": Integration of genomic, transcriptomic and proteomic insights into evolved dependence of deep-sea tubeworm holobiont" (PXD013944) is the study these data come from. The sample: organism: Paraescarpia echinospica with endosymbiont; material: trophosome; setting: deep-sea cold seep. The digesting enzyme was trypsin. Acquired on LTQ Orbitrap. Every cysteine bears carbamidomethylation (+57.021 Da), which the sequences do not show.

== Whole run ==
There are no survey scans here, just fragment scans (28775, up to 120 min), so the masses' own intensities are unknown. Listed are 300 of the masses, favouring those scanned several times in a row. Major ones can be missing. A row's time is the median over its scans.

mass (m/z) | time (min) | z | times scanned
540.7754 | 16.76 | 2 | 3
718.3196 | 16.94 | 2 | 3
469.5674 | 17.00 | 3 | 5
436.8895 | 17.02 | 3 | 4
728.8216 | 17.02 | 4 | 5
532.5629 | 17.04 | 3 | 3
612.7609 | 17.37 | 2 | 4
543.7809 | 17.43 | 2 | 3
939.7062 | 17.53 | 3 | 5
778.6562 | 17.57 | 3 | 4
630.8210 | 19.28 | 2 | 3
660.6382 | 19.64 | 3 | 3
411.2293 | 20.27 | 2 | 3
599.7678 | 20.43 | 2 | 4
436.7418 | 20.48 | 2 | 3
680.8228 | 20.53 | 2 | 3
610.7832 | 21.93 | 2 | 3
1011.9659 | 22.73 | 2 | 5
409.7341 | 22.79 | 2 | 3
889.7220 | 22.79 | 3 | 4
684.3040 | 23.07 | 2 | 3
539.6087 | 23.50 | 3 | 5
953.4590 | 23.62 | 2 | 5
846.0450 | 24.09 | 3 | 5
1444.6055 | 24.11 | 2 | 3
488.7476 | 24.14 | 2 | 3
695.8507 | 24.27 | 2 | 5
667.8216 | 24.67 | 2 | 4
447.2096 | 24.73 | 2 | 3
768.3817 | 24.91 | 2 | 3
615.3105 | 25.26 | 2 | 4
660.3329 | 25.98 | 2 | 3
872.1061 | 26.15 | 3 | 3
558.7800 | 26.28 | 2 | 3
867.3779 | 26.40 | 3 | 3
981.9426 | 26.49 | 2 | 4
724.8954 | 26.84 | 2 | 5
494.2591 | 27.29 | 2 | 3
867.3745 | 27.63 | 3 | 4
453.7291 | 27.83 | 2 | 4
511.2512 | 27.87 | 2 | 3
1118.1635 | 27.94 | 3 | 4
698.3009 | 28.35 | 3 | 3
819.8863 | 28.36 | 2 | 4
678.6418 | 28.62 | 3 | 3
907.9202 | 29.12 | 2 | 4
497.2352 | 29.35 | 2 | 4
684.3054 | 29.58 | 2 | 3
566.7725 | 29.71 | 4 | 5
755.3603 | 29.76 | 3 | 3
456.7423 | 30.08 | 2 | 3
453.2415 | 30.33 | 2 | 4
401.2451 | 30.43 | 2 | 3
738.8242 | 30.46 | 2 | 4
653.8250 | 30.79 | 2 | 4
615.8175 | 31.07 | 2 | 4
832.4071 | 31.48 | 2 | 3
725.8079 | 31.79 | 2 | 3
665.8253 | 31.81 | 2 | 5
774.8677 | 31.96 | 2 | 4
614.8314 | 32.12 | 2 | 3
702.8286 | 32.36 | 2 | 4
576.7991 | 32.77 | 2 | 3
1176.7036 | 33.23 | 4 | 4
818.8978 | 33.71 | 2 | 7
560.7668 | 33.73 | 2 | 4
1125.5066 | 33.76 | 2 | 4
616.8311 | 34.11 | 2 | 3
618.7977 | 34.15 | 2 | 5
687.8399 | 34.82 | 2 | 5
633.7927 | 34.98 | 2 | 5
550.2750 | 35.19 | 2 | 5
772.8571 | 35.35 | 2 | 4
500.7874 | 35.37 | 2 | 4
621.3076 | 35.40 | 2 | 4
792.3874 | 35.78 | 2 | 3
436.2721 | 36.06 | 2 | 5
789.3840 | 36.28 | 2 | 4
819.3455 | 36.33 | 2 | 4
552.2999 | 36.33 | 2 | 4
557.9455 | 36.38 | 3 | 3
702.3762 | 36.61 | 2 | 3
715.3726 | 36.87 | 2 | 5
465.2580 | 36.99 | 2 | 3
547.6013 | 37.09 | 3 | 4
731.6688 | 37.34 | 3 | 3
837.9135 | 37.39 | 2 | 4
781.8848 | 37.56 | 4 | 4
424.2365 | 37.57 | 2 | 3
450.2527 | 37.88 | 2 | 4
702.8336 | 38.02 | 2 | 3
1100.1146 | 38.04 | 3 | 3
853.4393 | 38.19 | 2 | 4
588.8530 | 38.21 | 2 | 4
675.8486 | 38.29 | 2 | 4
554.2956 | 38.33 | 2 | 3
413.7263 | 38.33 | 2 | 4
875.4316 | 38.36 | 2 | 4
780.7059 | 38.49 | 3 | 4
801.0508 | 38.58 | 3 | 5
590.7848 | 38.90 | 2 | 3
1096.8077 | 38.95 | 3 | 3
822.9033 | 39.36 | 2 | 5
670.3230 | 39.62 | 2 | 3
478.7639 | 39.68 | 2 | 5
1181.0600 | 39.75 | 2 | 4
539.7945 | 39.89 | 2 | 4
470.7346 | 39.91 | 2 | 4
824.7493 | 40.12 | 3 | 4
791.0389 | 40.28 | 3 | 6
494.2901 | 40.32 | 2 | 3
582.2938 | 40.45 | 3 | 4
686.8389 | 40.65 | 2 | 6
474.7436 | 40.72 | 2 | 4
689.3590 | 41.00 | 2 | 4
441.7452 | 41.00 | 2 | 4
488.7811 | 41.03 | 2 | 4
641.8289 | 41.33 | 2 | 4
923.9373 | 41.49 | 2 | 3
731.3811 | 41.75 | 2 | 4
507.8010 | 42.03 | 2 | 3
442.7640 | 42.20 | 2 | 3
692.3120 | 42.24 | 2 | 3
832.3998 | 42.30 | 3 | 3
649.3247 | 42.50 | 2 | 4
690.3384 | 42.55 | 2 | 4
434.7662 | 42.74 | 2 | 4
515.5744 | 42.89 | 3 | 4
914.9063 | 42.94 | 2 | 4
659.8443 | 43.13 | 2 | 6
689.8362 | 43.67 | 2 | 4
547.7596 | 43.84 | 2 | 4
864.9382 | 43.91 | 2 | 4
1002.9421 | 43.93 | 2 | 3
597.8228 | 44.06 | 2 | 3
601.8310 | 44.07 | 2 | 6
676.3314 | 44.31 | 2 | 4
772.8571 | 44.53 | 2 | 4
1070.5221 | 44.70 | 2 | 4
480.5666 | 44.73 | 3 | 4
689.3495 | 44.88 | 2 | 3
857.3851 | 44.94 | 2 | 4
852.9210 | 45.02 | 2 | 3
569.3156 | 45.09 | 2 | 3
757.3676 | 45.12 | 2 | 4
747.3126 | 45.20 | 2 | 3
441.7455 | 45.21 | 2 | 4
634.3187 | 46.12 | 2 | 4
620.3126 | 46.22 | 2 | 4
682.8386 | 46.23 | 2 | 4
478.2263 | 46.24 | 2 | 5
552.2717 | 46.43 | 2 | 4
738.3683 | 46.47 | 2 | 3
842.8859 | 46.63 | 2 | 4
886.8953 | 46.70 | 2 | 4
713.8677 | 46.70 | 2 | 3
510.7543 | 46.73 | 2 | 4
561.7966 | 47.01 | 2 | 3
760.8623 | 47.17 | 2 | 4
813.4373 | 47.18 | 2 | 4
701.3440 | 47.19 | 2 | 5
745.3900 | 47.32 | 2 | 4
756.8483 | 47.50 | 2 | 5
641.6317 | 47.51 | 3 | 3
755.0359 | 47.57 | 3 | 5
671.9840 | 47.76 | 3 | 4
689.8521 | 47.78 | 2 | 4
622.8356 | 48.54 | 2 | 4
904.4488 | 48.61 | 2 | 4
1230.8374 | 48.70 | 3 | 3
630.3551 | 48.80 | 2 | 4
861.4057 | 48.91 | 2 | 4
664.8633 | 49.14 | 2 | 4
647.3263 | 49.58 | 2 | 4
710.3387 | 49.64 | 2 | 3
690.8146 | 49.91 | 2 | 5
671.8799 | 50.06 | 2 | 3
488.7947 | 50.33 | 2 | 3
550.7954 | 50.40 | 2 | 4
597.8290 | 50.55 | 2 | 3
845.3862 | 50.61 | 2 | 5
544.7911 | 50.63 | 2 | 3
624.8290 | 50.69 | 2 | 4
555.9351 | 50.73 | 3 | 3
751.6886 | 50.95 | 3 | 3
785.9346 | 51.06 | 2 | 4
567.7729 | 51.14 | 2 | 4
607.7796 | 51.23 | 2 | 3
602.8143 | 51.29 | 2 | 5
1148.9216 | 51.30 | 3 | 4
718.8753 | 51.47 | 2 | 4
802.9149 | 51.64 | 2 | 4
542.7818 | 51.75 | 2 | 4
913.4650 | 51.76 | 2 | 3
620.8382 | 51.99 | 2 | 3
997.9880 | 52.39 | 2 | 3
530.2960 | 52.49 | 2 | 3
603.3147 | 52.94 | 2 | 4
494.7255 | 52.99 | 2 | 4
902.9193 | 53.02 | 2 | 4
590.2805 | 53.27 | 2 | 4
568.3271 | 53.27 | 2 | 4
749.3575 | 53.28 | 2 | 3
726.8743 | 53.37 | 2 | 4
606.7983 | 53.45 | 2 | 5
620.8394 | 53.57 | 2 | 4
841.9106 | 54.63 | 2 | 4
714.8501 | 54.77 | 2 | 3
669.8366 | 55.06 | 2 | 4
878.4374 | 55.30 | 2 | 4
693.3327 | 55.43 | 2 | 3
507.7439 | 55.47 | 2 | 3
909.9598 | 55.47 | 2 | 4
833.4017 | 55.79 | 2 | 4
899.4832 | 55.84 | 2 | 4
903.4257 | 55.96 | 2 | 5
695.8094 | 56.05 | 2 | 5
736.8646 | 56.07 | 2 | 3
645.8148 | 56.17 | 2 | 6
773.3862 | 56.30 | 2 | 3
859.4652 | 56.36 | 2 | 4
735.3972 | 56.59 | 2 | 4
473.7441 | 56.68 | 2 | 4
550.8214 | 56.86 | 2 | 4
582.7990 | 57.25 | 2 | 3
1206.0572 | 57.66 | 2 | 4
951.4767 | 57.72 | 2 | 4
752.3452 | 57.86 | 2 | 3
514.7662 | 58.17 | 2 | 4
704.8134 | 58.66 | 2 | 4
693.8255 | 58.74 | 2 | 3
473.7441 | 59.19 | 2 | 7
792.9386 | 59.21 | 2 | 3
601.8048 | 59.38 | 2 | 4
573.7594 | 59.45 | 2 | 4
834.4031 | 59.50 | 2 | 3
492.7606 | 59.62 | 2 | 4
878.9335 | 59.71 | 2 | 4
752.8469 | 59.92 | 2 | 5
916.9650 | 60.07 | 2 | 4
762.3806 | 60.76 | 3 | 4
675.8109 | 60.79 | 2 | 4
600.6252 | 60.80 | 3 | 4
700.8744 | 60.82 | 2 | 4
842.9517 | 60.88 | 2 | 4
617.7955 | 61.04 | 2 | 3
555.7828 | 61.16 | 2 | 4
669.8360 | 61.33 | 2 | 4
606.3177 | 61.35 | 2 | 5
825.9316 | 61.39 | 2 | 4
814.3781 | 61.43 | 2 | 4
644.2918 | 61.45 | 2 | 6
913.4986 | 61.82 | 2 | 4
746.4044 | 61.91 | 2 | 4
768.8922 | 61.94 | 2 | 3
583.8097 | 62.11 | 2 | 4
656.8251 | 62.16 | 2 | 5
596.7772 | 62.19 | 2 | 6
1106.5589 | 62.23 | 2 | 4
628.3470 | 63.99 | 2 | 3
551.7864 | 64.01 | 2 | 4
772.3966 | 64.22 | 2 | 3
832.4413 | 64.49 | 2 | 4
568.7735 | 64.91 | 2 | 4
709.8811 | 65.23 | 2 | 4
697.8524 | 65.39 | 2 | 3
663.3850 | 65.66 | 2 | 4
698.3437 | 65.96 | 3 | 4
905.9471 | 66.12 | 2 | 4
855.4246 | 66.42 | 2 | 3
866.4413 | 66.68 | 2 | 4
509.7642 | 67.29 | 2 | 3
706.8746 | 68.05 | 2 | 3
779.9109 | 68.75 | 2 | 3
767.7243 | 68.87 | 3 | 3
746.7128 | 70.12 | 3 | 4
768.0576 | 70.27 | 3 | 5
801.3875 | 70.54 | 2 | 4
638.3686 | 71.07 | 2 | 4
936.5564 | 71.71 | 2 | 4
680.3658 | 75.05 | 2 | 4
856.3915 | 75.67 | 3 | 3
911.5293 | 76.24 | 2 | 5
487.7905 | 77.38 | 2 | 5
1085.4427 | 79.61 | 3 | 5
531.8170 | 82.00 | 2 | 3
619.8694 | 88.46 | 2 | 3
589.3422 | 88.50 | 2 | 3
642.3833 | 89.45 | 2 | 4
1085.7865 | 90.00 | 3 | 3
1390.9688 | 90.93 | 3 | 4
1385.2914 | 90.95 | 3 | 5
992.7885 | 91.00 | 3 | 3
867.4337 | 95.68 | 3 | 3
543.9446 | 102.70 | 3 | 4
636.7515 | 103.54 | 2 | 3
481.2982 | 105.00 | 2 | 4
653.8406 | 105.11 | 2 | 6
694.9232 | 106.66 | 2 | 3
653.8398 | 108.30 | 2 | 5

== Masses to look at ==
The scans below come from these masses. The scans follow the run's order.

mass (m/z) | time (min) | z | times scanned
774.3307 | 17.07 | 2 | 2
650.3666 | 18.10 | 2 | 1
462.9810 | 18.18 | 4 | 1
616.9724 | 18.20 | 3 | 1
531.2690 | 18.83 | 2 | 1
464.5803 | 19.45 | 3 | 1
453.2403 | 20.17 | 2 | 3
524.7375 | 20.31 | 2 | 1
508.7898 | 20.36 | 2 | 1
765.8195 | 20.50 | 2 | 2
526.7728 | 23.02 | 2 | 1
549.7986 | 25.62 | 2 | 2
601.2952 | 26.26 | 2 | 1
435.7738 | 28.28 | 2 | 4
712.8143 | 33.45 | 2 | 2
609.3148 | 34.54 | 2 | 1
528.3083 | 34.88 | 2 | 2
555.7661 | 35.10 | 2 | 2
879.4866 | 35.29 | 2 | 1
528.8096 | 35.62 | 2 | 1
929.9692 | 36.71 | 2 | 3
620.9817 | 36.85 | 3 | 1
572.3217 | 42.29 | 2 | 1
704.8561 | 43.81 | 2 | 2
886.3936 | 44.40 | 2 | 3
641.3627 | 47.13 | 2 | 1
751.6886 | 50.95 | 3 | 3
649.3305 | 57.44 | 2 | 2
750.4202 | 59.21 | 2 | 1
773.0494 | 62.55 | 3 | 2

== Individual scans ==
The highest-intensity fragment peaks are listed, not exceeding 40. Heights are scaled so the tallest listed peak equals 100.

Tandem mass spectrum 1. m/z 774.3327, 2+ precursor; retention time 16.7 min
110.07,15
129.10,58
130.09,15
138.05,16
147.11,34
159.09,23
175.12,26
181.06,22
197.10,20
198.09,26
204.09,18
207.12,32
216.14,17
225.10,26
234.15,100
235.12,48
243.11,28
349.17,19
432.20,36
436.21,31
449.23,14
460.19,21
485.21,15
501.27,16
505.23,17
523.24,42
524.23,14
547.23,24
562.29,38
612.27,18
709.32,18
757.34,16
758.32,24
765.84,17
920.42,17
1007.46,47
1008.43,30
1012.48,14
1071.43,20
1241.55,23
Fragment assignments:
| m/z | ion |
|---|---|
| 110.07 | Imm-H |
| 129.10 | y1-H2O |
| 130.09 | y1-NH3 |
| 147.11 | y1 |
| 159.09 | Imm-W |
| 207.12 | PH-CO internal |
| 216.14 | y2-H2O |
| 225.10 | b2-H2O |
| 234.15 | y2 |
| 235.12 | PH internal |
| 243.11 | b2 |
| 349.17 | y3 |
| 436.21 | y4 |
| 460.19 | b4-NH3 |
| 505.23 | y5-H2O |
| 523.24 | y5 |
| 547.23 | b5-NH3 |
| 709.32 | y6 |
| 1071.43 | y10 |
| 1241.55 | y12-CH4SO |
Best candidate: QNPHSM[Oxidation]GAWSSDSK, probability 99%

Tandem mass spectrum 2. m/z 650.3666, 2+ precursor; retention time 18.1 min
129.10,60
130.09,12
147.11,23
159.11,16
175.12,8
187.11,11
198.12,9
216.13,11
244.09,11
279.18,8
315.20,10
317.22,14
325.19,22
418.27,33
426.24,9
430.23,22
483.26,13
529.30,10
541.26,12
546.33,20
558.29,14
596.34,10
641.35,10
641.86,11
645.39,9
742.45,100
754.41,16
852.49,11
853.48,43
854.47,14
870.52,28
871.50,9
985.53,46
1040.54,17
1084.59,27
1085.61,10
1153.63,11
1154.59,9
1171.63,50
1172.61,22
Fragment assignments:
| m/z | ion |
|---|---|
| 129.10 | y1-H2O |
| 130.09 | y1-NH3 |
| 147.11 | y1 |
| 159.11 | SV-CO internal |
| 187.11 | SV internal |
| 198.12 | b2-H2O |
| 216.13 | b2 |
| 244.09 | DQ internal |
| 315.20 | b3 |
| 317.22 | y3 |
| 325.19 | QPV internal |
| 418.27 | y4 |
| 426.24 | PVQT internal |
| 430.23 | b4 |
| 483.26 | b9-H2O^2 |
| 529.30 | y5-NH3 |
| 541.26 | b5-NH3 |
| 546.33 | y5 |
| 558.29 | b5 |
| 641.86 | prec-NH3^2 |
| 645.39 | y6 |
| 742.45 | y7 |
| 754.41 | b7 |
| 852.49 | y8-H2O |
| 853.48 | y8-NH3 |
| 870.52 | y8 |
| 985.53 | y9 |
| 1040.54 | b10 |
| 1084.59 | y10 |
| 1153.63 | b11 |
| 1154.59 | y11-NH3 |
| 1171.63 | y11 |
Best candidate: KSVDQPVQTGIK, probability 99%

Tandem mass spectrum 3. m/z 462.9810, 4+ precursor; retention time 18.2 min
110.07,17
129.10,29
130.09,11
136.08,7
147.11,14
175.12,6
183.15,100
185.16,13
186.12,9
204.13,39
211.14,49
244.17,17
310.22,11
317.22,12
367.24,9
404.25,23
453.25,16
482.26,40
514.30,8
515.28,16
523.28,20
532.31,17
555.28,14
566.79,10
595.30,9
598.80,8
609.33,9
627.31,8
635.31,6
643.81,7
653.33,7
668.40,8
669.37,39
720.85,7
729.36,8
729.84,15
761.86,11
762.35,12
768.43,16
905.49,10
Fragment assignments:
| m/z | ion |
|---|---|
| 110.07 | Imm-H |
| 129.10 | y1-H2O |
| 130.09 | y1-NH3 |
| 147.11 | y1 |
| 183.15 | a2 |
| 186.12 | y2-H2O |
| 204.13 | y2 |
| 211.14 | b2 |
| 310.22 | b3 |
| 317.22 | y3 |
| 367.24 | b4 |
| 404.25 | y4 |
| 453.25 | y8^2 |
| 482.26 | b5 |
| 514.30 | y5-H2O |
| 515.28 | y5-NH3 |
| 523.28 | y10-CH4SO^2 |
| 532.31 | y5 |
| 555.28 | y10^2 |
| 566.79 | y11-CH4SO^2 |
| 598.80 | y11^2 |
| 627.31 | y12^2 |
| 635.31 | b7-H2O |
| 653.33 | b7 |
| 669.37 | y6 |
| 768.43 | y7 |
| 905.49 | y8 |
Best candidate: PIVGDNGSGM[Oxidation]HVHQSLGK, probability 99%

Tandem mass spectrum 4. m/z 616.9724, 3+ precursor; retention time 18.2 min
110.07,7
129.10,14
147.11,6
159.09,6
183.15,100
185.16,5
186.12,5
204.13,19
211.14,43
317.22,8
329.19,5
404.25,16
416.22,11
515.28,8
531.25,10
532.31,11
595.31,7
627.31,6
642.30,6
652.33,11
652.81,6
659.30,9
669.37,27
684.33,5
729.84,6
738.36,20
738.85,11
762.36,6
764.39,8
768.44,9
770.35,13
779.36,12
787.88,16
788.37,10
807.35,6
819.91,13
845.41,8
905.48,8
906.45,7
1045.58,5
Same neutral mass as scan 3, in a different charge state and at about the same time. Recurring here: that scan's y2, y3, y4, y5, y6, y7, y8 and y12^2.
Fragment assignments:
| m/z | ion |
|---|---|
| 110.07 | Imm-H |
| 129.10 | y1-H2O |
| 147.11 | y1 |
| 183.15 | a2 |
| 186.12 | y2-H2O |
| 204.13 | y2 |
| 211.14 | b2 |
| 317.22 | y3 |
| 404.25 | y4 |
| 515.28 | y5-NH3 |
| 532.31 | y5 |
| 595.31 | y12-CH4SO^2 |
| 627.31 | y12^2 |
| 652.33 | y6-NH3 |
| 659.30 | b13^2 |
| 669.37 | y6 |
| 684.33 | y13^2 |
| 738.36 | y15-CH4SO^2 |
| 768.44 | y7 |
| 770.35 | y15^2 |
| 779.36 | b9-H2O |
| 905.48 | y8 |
Best candidate: PIVGDNGSGM[Oxidation]HVHQSLGK, probability 98%

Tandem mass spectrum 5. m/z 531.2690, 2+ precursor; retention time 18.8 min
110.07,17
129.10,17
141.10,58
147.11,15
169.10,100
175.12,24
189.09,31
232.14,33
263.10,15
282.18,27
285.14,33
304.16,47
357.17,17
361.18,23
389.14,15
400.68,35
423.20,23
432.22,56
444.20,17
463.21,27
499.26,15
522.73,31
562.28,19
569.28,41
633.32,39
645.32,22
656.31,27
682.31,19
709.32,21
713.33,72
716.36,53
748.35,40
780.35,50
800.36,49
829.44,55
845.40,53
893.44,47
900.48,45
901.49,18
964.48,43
Fragment assignments:
| m/z | ion |
|---|---|
| 129.10 | y1-H2O |
| 141.10 | a2 |
| 147.11 | y1 |
| 169.10 | b2 |
| 282.18 | b3 |
| 463.21 | y4 |
| 562.28 | y5 |
| 645.32 | y6-CH4SO |
| 709.32 | y6 |
| 716.36 | y7-CH4SO |
| 780.35 | y7 |
| 829.44 | y8-CH4SO |
| 893.44 | y8 |
| 900.48 | y9-CH4SO |
| 964.48 | y9 |
Best candidate: PALAM[Oxidation]VNSDK, probability 99%

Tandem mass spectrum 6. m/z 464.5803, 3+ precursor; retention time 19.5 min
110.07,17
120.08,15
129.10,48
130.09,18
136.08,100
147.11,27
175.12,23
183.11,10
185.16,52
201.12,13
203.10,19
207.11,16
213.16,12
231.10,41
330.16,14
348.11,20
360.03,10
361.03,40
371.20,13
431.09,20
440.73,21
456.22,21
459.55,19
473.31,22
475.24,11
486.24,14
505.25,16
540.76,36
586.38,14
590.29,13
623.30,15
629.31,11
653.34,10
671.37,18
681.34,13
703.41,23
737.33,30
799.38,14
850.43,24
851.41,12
Fragment assignments:
| m/z | ion |
|---|---|
| 110.07 | Imm-H |
| 129.10 | y1-H2O |
| 130.09 | y1-NH3 |
| 147.11 | y1 |
| 185.16 | a2 |
| 213.16 | b2 |
| 371.20 | y3 |
| 475.24 | y8^2 |
| 486.24 | y4 |
| 590.29 | y10^2 |
| 623.30 | y5 |
| 737.33 | y6 |
| 850.43 | y7 |
Best candidate: VLTEVLNHDSHK, probability 99%

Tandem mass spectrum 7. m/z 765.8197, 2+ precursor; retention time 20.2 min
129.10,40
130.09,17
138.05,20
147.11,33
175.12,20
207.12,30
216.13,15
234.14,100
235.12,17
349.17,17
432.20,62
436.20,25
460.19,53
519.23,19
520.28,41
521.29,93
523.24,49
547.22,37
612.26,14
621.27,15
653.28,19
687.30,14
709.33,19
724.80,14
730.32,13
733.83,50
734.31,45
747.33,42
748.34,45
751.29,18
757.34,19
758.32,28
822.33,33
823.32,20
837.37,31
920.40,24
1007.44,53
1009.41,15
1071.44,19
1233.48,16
Compared with scan 1, the neutral mass is about 17.03 Da lighter. Recurring here: scan 1's y1, y2, y3, y4, y5 and y10.
Fragment assignments:
| m/z | ion |
|---|---|
| 129.10 | y1-H2O |
| 130.09 | y1-NH3 |
| 147.11 | y1 |
| 216.13 | y2-H2O |
| 234.14 | y2 |
| 349.17 | y3 |
| 432.20 | a4 |
| 436.20 | y4 |
| 460.19 | b4 |
| 519.23 | a5 |
| 523.24 | y5 |
| 547.22 | b5 |
| 653.28 | y12^2 |
| 751.29 | b7 |
| 758.32 | b8-CH4SO |
| 822.33 | b8 |
| 837.37 | y8 |
| 1007.44 | y10-CH4SO |
| 1071.44 | y10 |
Best candidate: [Gln->pyro-Glu]-QNPHSM[Oxidation]GAWSSDSK, probability 99%

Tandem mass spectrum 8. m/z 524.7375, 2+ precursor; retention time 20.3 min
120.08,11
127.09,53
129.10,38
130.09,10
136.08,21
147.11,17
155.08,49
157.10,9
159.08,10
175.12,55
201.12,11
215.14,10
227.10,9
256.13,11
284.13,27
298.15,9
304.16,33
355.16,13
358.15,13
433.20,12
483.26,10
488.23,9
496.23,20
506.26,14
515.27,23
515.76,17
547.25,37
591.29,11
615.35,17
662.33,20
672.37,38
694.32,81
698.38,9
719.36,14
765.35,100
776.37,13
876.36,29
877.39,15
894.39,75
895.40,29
Fragment assignments:
| m/z | ion |
|---|---|
| 120.08 | Imm-F |
| 127.09 | a2 |
| 155.08 | b2 |
| 175.12 | y1 |
| 227.10 | PE internal |
| 256.13 | a3 |
| 284.13 | b3 |
| 304.16 | y2 |
| 355.16 | b4 |
| 433.20 | y3 |
| 496.23 | y8^2 |
| 547.25 | y4 |
| 694.32 | y5 |
| 765.35 | y6 |
| 894.39 | y7 |
Best candidate: GPEAFNEER, probability 99%

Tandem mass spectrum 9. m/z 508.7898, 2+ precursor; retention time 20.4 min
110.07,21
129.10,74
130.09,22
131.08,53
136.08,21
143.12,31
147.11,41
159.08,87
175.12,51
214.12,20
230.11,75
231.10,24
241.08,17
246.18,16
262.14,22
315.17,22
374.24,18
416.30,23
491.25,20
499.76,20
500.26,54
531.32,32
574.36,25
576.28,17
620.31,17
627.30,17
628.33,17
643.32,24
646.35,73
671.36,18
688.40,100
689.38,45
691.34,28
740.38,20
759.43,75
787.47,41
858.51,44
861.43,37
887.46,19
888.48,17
Fragment assignments:
| m/z | ion |
|---|---|
| 129.10 | y1-H2O |
| 130.09 | y1-NH3 |
| 131.08 | a2 |
| 147.11 | y1 |
| 159.08 | b2 |
| 230.11 | b3 |
| 246.18 | y2 |
| 315.17 | NSI internal |
| 374.24 | y3 |
| 574.36 | y5 |
| 671.36 | y6-NH3 |
| 688.40 | y6 |
| 787.47 | y7 |
| 858.51 | y8 |
Best candidate: SAAVNSIQVK, probability 99%

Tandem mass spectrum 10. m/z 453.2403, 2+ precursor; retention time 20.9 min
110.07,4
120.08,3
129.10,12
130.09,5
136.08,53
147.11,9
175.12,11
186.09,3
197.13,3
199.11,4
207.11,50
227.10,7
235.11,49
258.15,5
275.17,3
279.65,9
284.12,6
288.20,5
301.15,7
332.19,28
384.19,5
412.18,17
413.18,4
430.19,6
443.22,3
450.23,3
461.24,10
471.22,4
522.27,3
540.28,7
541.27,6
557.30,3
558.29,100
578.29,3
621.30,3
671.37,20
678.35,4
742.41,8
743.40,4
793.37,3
Fragment assignments:
| m/z | ion |
|---|---|
| 129.10 | y1-H2O |
| 130.09 | y1-NH3 |
| 136.08 | Imm-Y |
| 147.11 | y1 |
| 186.09 | GQ internal |
| 199.11 | PE-CO internal |
| 207.11 | a2 |
| 227.10 | PE internal |
| 235.11 | b2 |
| 258.15 | y2-NH3 |
| 275.17 | y2 |
| 279.65 | y5^2 |
| 284.12 | PEG internal |
| 332.19 | y3 |
| 412.18 | PEGQ internal |
| 443.22 | y4-H2O |
| 461.24 | y4 |
| 540.28 | y5-H2O |
| 541.27 | y5-NH3 |
| 558.29 | y5 |
| 671.37 | y6 |
| 742.41 | y7 |
Best candidate: YAIPEGQK, probability 99%

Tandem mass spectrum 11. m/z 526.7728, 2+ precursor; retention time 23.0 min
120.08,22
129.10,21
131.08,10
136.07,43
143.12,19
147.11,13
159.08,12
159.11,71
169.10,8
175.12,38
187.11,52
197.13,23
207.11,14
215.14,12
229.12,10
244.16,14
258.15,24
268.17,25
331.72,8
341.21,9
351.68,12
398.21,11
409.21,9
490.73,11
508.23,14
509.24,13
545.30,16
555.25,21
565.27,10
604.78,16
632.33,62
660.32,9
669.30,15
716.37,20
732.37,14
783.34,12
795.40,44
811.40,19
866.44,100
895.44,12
Fragment assignments:
| m/z | ion |
|---|---|
| 136.07 | Imm-Y |
| 159.11 | a2 |
| 169.10 | b2-H2O |
| 175.12 | y1 |
| 187.11 | b2 |
| 229.12 | VE internal |
| 258.15 | b3 |
| 398.21 | y7^2 |
| 508.23 | b5 |
| 545.30 | y5 |
| 632.33 | y6 |
| 795.40 | y7 |
| 866.44 | y8 |
Best candidate: SVAYSVEAAR, probability 98%

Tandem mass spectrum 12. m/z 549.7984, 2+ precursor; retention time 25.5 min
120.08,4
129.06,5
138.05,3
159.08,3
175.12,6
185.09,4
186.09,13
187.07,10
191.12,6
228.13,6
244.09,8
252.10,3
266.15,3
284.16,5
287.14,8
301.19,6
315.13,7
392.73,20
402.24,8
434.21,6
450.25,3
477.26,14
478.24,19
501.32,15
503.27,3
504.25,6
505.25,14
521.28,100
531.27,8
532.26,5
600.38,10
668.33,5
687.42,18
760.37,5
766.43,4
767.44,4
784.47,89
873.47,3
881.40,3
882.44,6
Fragment assignments:
| m/z | ion |
|---|---|
| 129.06 | b2 |
| 159.08 | GE-CO internal |
| 175.12 | y1 |
| 185.09 | PS internal |
| 186.09 | b3 |
| 187.07 | GE internal |
| 228.13 | LN internal |
| 244.09 | GGE internal |
| 266.15 | PSV-H2O internal |
| 284.16 | PSV internal |
| 287.14 | a4 |
| 315.13 | b4 |
| 392.73 | y7^2 |
| 402.24 | y3 |
| 477.26 | y9-NH3^2 |
| 501.32 | y4 |
| 600.38 | y5 |
| 687.42 | y6 |
| 767.44 | y7-NH3 |
| 784.47 | y7 |
Best candidate: AGGEPSVVLNR, probability 99%

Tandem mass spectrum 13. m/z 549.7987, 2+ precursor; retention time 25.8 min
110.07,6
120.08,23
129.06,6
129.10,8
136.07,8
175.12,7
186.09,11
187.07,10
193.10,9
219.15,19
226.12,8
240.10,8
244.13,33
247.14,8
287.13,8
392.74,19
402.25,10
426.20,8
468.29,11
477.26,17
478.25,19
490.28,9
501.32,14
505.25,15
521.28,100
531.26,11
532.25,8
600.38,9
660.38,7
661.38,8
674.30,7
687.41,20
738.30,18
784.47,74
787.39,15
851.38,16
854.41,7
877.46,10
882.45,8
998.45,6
Same precursor as scan 12 and at about the same time. Recurring here: that scan's b3, y1, y3, y4, y5, y6, y7 and y7^2.
Fragment assignments:
| m/z | ion |
|---|---|
| 129.06 | b2 |
| 175.12 | y1 |
| 186.09 | b3 |
| 392.74 | y7^2 |
| 402.25 | y3 |
| 477.26 | y9-NH3^2 |
| 501.32 | y4 |
| 600.38 | y5 |
| 687.41 | y6 |
| 784.47 | y7 |
Best candidate: AGGEPSVVLNR, probability 99%

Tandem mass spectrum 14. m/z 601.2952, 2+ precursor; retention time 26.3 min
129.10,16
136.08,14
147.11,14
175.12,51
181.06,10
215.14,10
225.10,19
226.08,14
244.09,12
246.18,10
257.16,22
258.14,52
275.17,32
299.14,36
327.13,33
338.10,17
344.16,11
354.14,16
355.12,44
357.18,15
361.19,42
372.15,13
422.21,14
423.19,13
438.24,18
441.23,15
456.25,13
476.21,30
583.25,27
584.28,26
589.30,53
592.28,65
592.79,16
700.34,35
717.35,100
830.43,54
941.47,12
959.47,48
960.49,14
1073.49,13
Fragment assignments:
| m/z | ion |
|---|---|
| 175.12 | y1 |
| 225.10 | b2-H2O |
| 226.08 | b2-NH3 |
| 344.16 | a3 |
| 354.14 | b3-H2O |
| 355.12 | b3-NH3 |
| 357.18 | NEI internal |
| 361.19 | y3 |
| 372.15 | b3 |
| 476.21 | y4 |
| 589.30 | y5 |
| 592.28 | prec-H2O^2 |
| 700.34 | y6-NH3 |
| 717.35 | y6 |
| 830.43 | y7 |
| 941.47 | y8-H2O |
| 959.47 | y8 |
Best candidate: QNEIQLDADR, probability 99%

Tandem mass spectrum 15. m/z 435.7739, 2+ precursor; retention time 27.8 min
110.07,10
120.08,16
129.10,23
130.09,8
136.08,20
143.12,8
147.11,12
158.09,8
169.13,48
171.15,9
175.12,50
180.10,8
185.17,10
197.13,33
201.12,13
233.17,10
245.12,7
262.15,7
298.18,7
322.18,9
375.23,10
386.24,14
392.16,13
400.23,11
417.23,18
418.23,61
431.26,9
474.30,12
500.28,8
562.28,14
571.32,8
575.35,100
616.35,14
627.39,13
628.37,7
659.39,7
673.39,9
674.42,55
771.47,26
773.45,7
Fragment assignments:
| m/z | ion |
|---|---|
| 158.09 | y1-NH3 |
| 169.13 | a2 |
| 175.12 | y1 |
| 197.13 | b2 |
| 201.12 | VT internal |
| 245.12 | y2-NH3 |
| 262.15 | y2 |
| 298.18 | PVT internal |
| 375.23 | y3 |
| 386.24 | y7^2 |
| 474.30 | y4 |
| 575.35 | y5 |
| 674.42 | y6 |
| 771.47 | y7 |
Best candidate: VPVTVLSR, probability 99%

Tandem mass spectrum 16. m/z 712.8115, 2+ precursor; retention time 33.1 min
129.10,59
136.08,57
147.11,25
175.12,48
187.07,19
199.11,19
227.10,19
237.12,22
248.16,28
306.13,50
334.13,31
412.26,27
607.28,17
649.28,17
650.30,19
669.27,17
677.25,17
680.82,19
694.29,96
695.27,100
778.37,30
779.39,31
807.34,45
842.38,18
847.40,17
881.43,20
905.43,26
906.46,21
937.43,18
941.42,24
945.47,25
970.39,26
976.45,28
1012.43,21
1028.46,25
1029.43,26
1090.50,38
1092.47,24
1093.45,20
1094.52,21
Fragment assignments:
| m/z | ion |
|---|---|
| 129.10 | y1-H2O |
| 147.11 | y1 |
| 248.16 | y2 |
| 306.13 | a2 |
| 334.13 | b2 |
| 905.43 | y8 |
| 976.45 | y9 |
| 1090.50 | y10 |
Best candidate: M[Oxidation]WNADGELQDTK at M+1, probability 70% or MW[Oxidation]NADGELQDTK at M+1, probability 5% or something else, probability 25%
These differ only in where the modification sits.

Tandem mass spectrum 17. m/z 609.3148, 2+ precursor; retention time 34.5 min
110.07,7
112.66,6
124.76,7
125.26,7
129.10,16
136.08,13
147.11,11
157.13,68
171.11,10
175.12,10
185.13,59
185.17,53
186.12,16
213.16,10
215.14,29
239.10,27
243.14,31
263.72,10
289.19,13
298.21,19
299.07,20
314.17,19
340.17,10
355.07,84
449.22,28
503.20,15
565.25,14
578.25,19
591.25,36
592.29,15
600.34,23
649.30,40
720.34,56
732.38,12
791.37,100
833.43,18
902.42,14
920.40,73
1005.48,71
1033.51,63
Fragment assignments:
| m/z | ion |
|---|---|
| 129.10 | y1-H2O |
| 147.11 | y1 |
| 157.13 | a2 |
| 185.13 | b2 |
| 243.14 | LE internal |
| 289.19 | y3 |
| 298.21 | b3 |
| 314.17 | LEA internal |
| 449.22 | y4 |
| 649.30 | y6 |
| 720.34 | y7 |
| 791.37 | y8 |
| 1033.51 | y10 |
Best candidate: AILEAAAECAAK, probability 99%

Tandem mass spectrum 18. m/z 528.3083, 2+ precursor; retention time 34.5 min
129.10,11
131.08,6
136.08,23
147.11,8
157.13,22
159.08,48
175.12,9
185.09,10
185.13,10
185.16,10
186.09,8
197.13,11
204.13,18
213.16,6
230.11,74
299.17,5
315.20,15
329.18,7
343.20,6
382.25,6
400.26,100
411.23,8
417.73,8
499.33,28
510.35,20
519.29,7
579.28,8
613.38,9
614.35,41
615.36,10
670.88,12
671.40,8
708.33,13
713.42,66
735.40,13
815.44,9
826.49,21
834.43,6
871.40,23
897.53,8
Fragment assignments:
| m/z | ion |
|---|---|
| 129.10 | y1-H2O |
| 131.08 | a2 |
| 147.11 | y1 |
| 157.13 | AI-CO internal |
| 159.08 | b2 |
| 185.13 | AI internal |
| 185.16 | IV-CO internal |
| 197.13 | VP internal |
| 204.13 | y2 |
| 213.16 | IV internal |
| 230.11 | b3 |
| 299.17 | y6-NH3^2 |
| 315.20 | a4 |
| 343.20 | b4 |
| 400.26 | y4 |
| 499.33 | y5 |
| 614.35 | y6 |
| 713.42 | y7 |
| 735.40 | b8-H2O |
| 826.49 | y8 |
| 897.53 | y9 |
Best candidate: TGAIVDVPVGK, probability 99%

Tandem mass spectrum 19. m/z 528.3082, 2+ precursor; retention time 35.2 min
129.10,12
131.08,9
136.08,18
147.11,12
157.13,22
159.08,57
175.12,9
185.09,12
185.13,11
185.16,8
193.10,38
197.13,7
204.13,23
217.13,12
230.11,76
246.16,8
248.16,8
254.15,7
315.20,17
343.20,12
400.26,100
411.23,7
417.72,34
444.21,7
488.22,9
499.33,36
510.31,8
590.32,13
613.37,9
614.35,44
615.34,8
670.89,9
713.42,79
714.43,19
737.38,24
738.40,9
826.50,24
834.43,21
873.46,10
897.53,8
Same precursor as scan 18. The peaks in common include scan 18's y1, y2, y4, y5, y6, y7, y8 and y9.
Fragment assignments:
| m/z | ion |
|---|---|
| 129.10 | y1-H2O |
| 131.08 | a2 |
| 147.11 | y1 |
| 157.13 | AI-CO internal |
| 159.08 | b2 |
| 185.13 | AI internal |
| 197.13 | VP internal |
| 204.13 | y2 |
| 230.11 | b3 |
| 254.15 | PVG internal |
| 315.20 | a4 |
| 343.20 | b4 |
| 400.26 | y4 |
| 499.33 | y5 |
| 614.35 | y6 |
| 713.42 | y7 |
| 826.50 | y8 |
| 897.53 | y9 |
Best candidate: TGAIVDVPVGK, probability 99%

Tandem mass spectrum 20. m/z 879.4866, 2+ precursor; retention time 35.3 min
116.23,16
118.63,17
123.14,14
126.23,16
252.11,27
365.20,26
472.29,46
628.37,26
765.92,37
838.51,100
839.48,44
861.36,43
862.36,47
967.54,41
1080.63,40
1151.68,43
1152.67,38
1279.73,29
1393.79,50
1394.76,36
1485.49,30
Fragment assignments:
| m/z | ion |
|---|---|
| 252.11 | HN internal |
| 472.29 | y4 |
| 628.37 | y6 |
| 765.92 | y14^2 |
| 838.51 | y8 |
| 967.54 | y9 |
| 1080.63 | y10 |
| 1151.68 | y11 |
| 1279.73 | y12 |
| 1393.79 | y13 |
Best candidate: VQHNQALEPIGVPVTR, probability 99%

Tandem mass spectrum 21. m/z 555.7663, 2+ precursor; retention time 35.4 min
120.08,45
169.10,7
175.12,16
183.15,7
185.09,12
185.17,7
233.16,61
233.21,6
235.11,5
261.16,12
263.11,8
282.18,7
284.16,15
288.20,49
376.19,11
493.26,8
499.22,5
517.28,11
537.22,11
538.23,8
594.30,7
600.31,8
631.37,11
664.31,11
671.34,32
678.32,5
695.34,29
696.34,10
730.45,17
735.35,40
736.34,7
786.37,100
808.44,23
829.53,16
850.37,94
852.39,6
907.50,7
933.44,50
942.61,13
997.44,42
Fragment assignments:
| m/z | ion |
|---|---|
| 120.08 | Imm-F |
| 175.12 | y1 |
| 233.16 | a2 |
| 261.16 | b2 |
| 288.20 | y2 |
| 376.19 | b3 |
| 499.22 | y8^2 |
| 517.28 | y4 |
| 600.31 | y5-CH4SO |
| 664.31 | y5 |
| 671.34 | y6-CH4SO |
| 735.35 | y6 |
| 786.37 | y7-CH4SO |
| 850.37 | y7 |
| 933.44 | y8-CH4SO |
| 997.44 | y8 |
Best candidate: IFDAM[Oxidation]NDLR, probability 99%

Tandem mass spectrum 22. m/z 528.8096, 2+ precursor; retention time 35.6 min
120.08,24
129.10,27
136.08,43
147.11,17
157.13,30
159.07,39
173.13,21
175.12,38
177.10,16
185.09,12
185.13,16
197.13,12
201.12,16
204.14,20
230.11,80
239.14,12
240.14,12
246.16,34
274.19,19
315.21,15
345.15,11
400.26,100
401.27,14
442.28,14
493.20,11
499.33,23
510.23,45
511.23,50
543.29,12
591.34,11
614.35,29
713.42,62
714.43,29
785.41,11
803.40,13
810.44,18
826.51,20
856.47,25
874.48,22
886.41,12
Fragment assignments:
| m/z | ion |
|---|---|
| 129.10 | y1-H2O |
| 147.11 | y1 |
| 159.07 | b2 |
| 204.14 | y2 |
| 230.11 | b3 |
| 400.26 | y4 |
| 499.33 | y5 |
| 614.35 | y6 |
| 713.42 | y7 |
| 826.51 | y8 |
Best candidate: TGAIVDVPVGK at M+1, probability 99%

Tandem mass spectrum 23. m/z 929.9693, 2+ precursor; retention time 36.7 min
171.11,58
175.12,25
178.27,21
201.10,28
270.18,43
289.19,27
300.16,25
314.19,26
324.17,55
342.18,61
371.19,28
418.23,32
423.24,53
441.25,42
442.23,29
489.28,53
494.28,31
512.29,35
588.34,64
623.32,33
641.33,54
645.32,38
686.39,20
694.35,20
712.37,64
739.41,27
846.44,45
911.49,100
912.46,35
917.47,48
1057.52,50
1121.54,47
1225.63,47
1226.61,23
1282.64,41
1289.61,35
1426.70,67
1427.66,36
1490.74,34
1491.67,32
Fragment assignments:
| m/z | ion |
|---|---|
| 171.11 | b2 |
| 175.12 | y1 |
| 270.18 | b3 |
| 441.25 | AQQL internal |
| 645.32 | y12^2 |
| 686.39 | y6 |
| 846.44 | y7 |
| 917.47 | y8 |
| 1057.52 | y10-CH4SO |
| 1121.54 | y10 |
| 1282.64 | y13-CH4SO |
| 1289.61 | y12 |
Best candidate: VAVVGSGPAGM[Oxidation]ACAQQLAR, probability 90%

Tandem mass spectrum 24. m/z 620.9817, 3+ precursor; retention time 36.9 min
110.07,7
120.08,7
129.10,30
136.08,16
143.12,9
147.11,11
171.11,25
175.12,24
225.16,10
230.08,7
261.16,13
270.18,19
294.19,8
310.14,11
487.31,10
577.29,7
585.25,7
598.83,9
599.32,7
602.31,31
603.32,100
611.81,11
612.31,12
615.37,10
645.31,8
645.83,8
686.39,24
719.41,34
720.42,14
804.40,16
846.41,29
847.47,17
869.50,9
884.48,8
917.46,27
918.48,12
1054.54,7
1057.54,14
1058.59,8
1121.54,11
Fragment assignments:
| m/z | ion |
|---|---|
| 143.12 | a2 |
| 171.11 | b2 |
| 175.12 | y1 |
| 270.18 | b3 |
| 487.31 | y4 |
| 645.31 | y12^2 |
| 686.39 | y6 |
| 846.41 | y7 |
| 917.46 | y8 |
| 1121.54 | y10 |
Best candidate: VAVVGSGPAGM[Oxidation]ACAQQLAR at M+2, probability 99%

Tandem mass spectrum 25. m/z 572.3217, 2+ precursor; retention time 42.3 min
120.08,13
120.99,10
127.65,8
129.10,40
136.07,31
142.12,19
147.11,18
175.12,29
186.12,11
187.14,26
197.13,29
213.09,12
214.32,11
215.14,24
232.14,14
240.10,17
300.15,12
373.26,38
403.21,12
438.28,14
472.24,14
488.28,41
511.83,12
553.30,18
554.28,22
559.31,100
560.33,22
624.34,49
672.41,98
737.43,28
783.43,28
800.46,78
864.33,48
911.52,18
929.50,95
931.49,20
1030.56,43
Fragment assignments:
| m/z | ion |
|---|---|
| 175.12 | y1 |
| 187.14 | a2 |
| 197.13 | b2-H2O |
| 215.14 | b2 |
| 373.26 | y3 |
| 472.24 | b4 |
| 488.28 | y4 |
| 559.31 | y5 |
| 672.41 | y6 |
| 783.43 | y7-NH3 |
| 800.46 | y7 |
| 929.50 | y8 |
| 1030.56 | y9 |
Best candidate: LTEQLADVVR, probability 99%

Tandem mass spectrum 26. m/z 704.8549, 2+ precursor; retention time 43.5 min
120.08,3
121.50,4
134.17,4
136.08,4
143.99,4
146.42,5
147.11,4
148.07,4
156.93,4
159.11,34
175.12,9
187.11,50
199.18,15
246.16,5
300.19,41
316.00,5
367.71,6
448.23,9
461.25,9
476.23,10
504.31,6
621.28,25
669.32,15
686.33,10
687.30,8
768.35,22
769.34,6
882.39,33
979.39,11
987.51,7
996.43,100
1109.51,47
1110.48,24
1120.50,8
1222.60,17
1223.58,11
Fragment assignments:
| m/z | ion |
|---|---|
| 120.08 | Imm-F |
| 159.11 | a2 |
| 175.12 | y1 |
| 187.11 | b2 |
| 246.16 | y2 |
| 300.19 | b3 |
| 461.25 | y4 |
| 621.28 | y5 |
| 768.35 | y6 |
| 882.39 | y7 |
| 979.39 | y8-NH3 |
| 996.43 | y8 |
| 1109.51 | y9 |
| 1222.60 | y10 |
Best candidate: SVLINNFCTNAR, probability 99%

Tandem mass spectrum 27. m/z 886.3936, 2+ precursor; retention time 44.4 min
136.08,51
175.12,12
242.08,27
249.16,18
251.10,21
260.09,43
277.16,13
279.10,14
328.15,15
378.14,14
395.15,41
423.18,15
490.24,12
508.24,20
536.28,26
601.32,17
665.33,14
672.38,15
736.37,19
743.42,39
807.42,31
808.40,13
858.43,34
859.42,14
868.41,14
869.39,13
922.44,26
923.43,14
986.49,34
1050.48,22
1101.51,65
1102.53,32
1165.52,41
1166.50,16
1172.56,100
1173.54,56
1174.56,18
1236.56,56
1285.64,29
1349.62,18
Fragment assignments:
| m/z | ion |
|---|---|
| 136.08 | Imm-Y |
| 175.12 | y1 |
| 242.08 | b3-H2O |
| 260.09 | b3 |
| 536.28 | y4 |
| 665.33 | y5 |
| 736.37 | y6 |
| 807.42 | y7 |
| 858.43 | y8-CH4SO |
| 922.44 | y8 |
| 986.49 | y9-CH4SO |
| 1050.48 | y9 |
| 1101.51 | y10-CH4SO |
| 1165.52 | y10 |
| 1236.56 | y11 |
| 1285.64 | y12-CH4SO |
| 1349.62 | y12 |
Best candidate: GSDYLADQDAAEIM[Oxidation]TR, probability 99%

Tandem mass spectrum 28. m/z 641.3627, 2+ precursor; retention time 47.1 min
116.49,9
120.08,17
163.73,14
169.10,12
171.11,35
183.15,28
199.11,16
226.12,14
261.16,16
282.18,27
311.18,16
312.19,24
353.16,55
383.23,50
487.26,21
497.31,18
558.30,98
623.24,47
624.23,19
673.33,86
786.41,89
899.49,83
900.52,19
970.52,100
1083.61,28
Fragment assignments:
| m/z | ion |
|---|---|
| 169.10 | AP internal |
| 171.11 | a2 |
| 199.11 | b2 |
| 282.18 | PIA internal |
| 312.19 | b3 |
| 383.23 | b4 |
| 487.26 | y5 |
| 558.30 | y6 |
| 673.33 | y7 |
| 786.41 | y8 |
| 899.49 | y9 |
| 970.52 | y10 |
| 1083.61 | y11 |
Best candidate: TPIALIDAPASGR, probability 99%

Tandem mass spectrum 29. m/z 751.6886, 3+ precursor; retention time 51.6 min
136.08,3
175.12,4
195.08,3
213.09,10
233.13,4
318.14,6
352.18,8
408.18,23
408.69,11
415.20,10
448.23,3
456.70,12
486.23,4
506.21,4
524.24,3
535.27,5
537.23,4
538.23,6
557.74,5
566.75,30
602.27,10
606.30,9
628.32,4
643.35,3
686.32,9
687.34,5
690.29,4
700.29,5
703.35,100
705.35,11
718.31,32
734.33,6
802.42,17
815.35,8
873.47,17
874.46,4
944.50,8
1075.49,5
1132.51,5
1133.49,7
Fragment assignments:
| m/z | ion |
|---|---|
| 136.08 | Imm-Y |
| 175.12 | y1 |
| 318.14 | PYG internal |
| 352.18 | y6^2 |
| 415.20 | PPYG internal |
| 448.23 | y3 |
| 535.27 | y4 |
| 606.30 | y5 |
| 686.32 | y6-NH3 |
| 703.35 | y6 |
| 802.42 | y7 |
| 944.50 | y9 |
Best candidate: EMLNDYPPYGQAAVPASCLR at M+1, probability 90%

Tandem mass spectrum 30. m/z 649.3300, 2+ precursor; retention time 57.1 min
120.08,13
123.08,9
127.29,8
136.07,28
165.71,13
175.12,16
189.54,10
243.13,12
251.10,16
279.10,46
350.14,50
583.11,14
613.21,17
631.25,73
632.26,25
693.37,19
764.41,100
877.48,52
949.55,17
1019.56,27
Fragment assignments:
| m/z | ion |
|---|---|
| 136.07 | Imm-Y |
| 175.12 | y1 |
| 251.10 | a2 |
| 279.10 | b2 |
| 350.14 | b3 |
| 693.37 | y6 |
| 764.41 | y7 |
Best candidate: YDAAIANYLGAR, probability 99%

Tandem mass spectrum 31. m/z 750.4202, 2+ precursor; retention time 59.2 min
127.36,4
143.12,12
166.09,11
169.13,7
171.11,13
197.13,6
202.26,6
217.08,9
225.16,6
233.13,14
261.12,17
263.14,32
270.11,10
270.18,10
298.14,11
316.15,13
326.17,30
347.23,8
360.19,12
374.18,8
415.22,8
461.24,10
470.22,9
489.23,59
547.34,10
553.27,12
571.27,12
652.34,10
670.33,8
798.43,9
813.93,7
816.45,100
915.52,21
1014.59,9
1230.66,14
Fragment assignments:
| m/z | ion |
|---|---|
| 143.12 | a2 |
| 171.11 | b2 |
| 270.11 | PGD internal |
| 270.18 | b3 |
| 298.14 | VSE-H2O internal |
| 316.15 | VSE internal |
| 347.23 | y3 |
| 415.22 | VSEV internal |
| 470.22 | PGDSL internal |
| 547.34 | y5 |
| 571.27 | PGDSLT internal |
| 798.43 | y8-H2O |
| 816.45 | y8 |
| 915.52 | y9 |
| 1014.59 | y10 |
| 1230.66 | y12 |
Best candidate: GIVSEVVPGDSLTVK, probability 99%

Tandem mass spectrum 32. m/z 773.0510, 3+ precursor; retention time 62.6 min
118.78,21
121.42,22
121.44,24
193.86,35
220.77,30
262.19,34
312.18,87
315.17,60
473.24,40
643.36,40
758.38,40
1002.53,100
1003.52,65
Fragment assignments: none
Best candidate: no reliable match

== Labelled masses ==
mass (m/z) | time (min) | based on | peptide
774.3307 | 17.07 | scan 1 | QNPHSM[Oxidation]GAWSSDSK
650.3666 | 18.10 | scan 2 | KSVDQPVQTGIK
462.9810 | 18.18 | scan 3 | PIVGDNGSGM[Oxidation]HVHQSLGK
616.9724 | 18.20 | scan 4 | PIVGDNGSGM[Oxidation]HVHQSLGK
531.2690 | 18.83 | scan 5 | PALAM[Oxidation]VNSDK
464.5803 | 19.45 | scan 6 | VLTEVLNHDSHK
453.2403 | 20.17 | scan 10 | YAIPEGQK
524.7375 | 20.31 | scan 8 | GPEAFNEER
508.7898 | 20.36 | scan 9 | SAAVNSIQVK
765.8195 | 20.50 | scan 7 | [Gln->pyro-Glu]-QNPHSM[Oxidation]GAWSSDSK
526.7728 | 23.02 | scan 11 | SVAYSVEAAR
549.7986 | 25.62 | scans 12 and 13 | AGGEPSVVLNR
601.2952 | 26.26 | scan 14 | QNEIQLDADR
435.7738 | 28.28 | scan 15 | VPVTVLSR
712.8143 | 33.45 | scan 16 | M[Oxidation]WNADGELQDTK at M+1 (uncertain)
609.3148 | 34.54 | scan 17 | AILEAAAECAAK
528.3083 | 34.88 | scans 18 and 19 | TGAIVDVPVGK
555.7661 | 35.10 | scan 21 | IFDAM[Oxidation]NDLR
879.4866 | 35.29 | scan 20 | VQHNQALEPIGVPVTR
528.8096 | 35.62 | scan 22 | TGAIVDVPVGK at M+1
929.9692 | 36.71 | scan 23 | VAVVGSGPAGM[Oxidation]ACAQQLAR
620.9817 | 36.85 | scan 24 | VAVVGSGPAGM[Oxidation]ACAQQLAR at M+2
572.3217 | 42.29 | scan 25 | LTEQLADVVR
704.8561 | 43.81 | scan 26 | SVLINNFCTNAR
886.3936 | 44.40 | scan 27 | GSDYLADQDAAEIM[Oxidation]TR
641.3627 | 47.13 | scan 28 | TPIALIDAPASGR
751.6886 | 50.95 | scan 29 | EMLNDYPPYGQAAVPASCLR at M+1
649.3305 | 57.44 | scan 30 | YDAAIANYLGAR
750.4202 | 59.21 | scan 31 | GIVSEVVPGDSLTVK
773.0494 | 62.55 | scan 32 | no label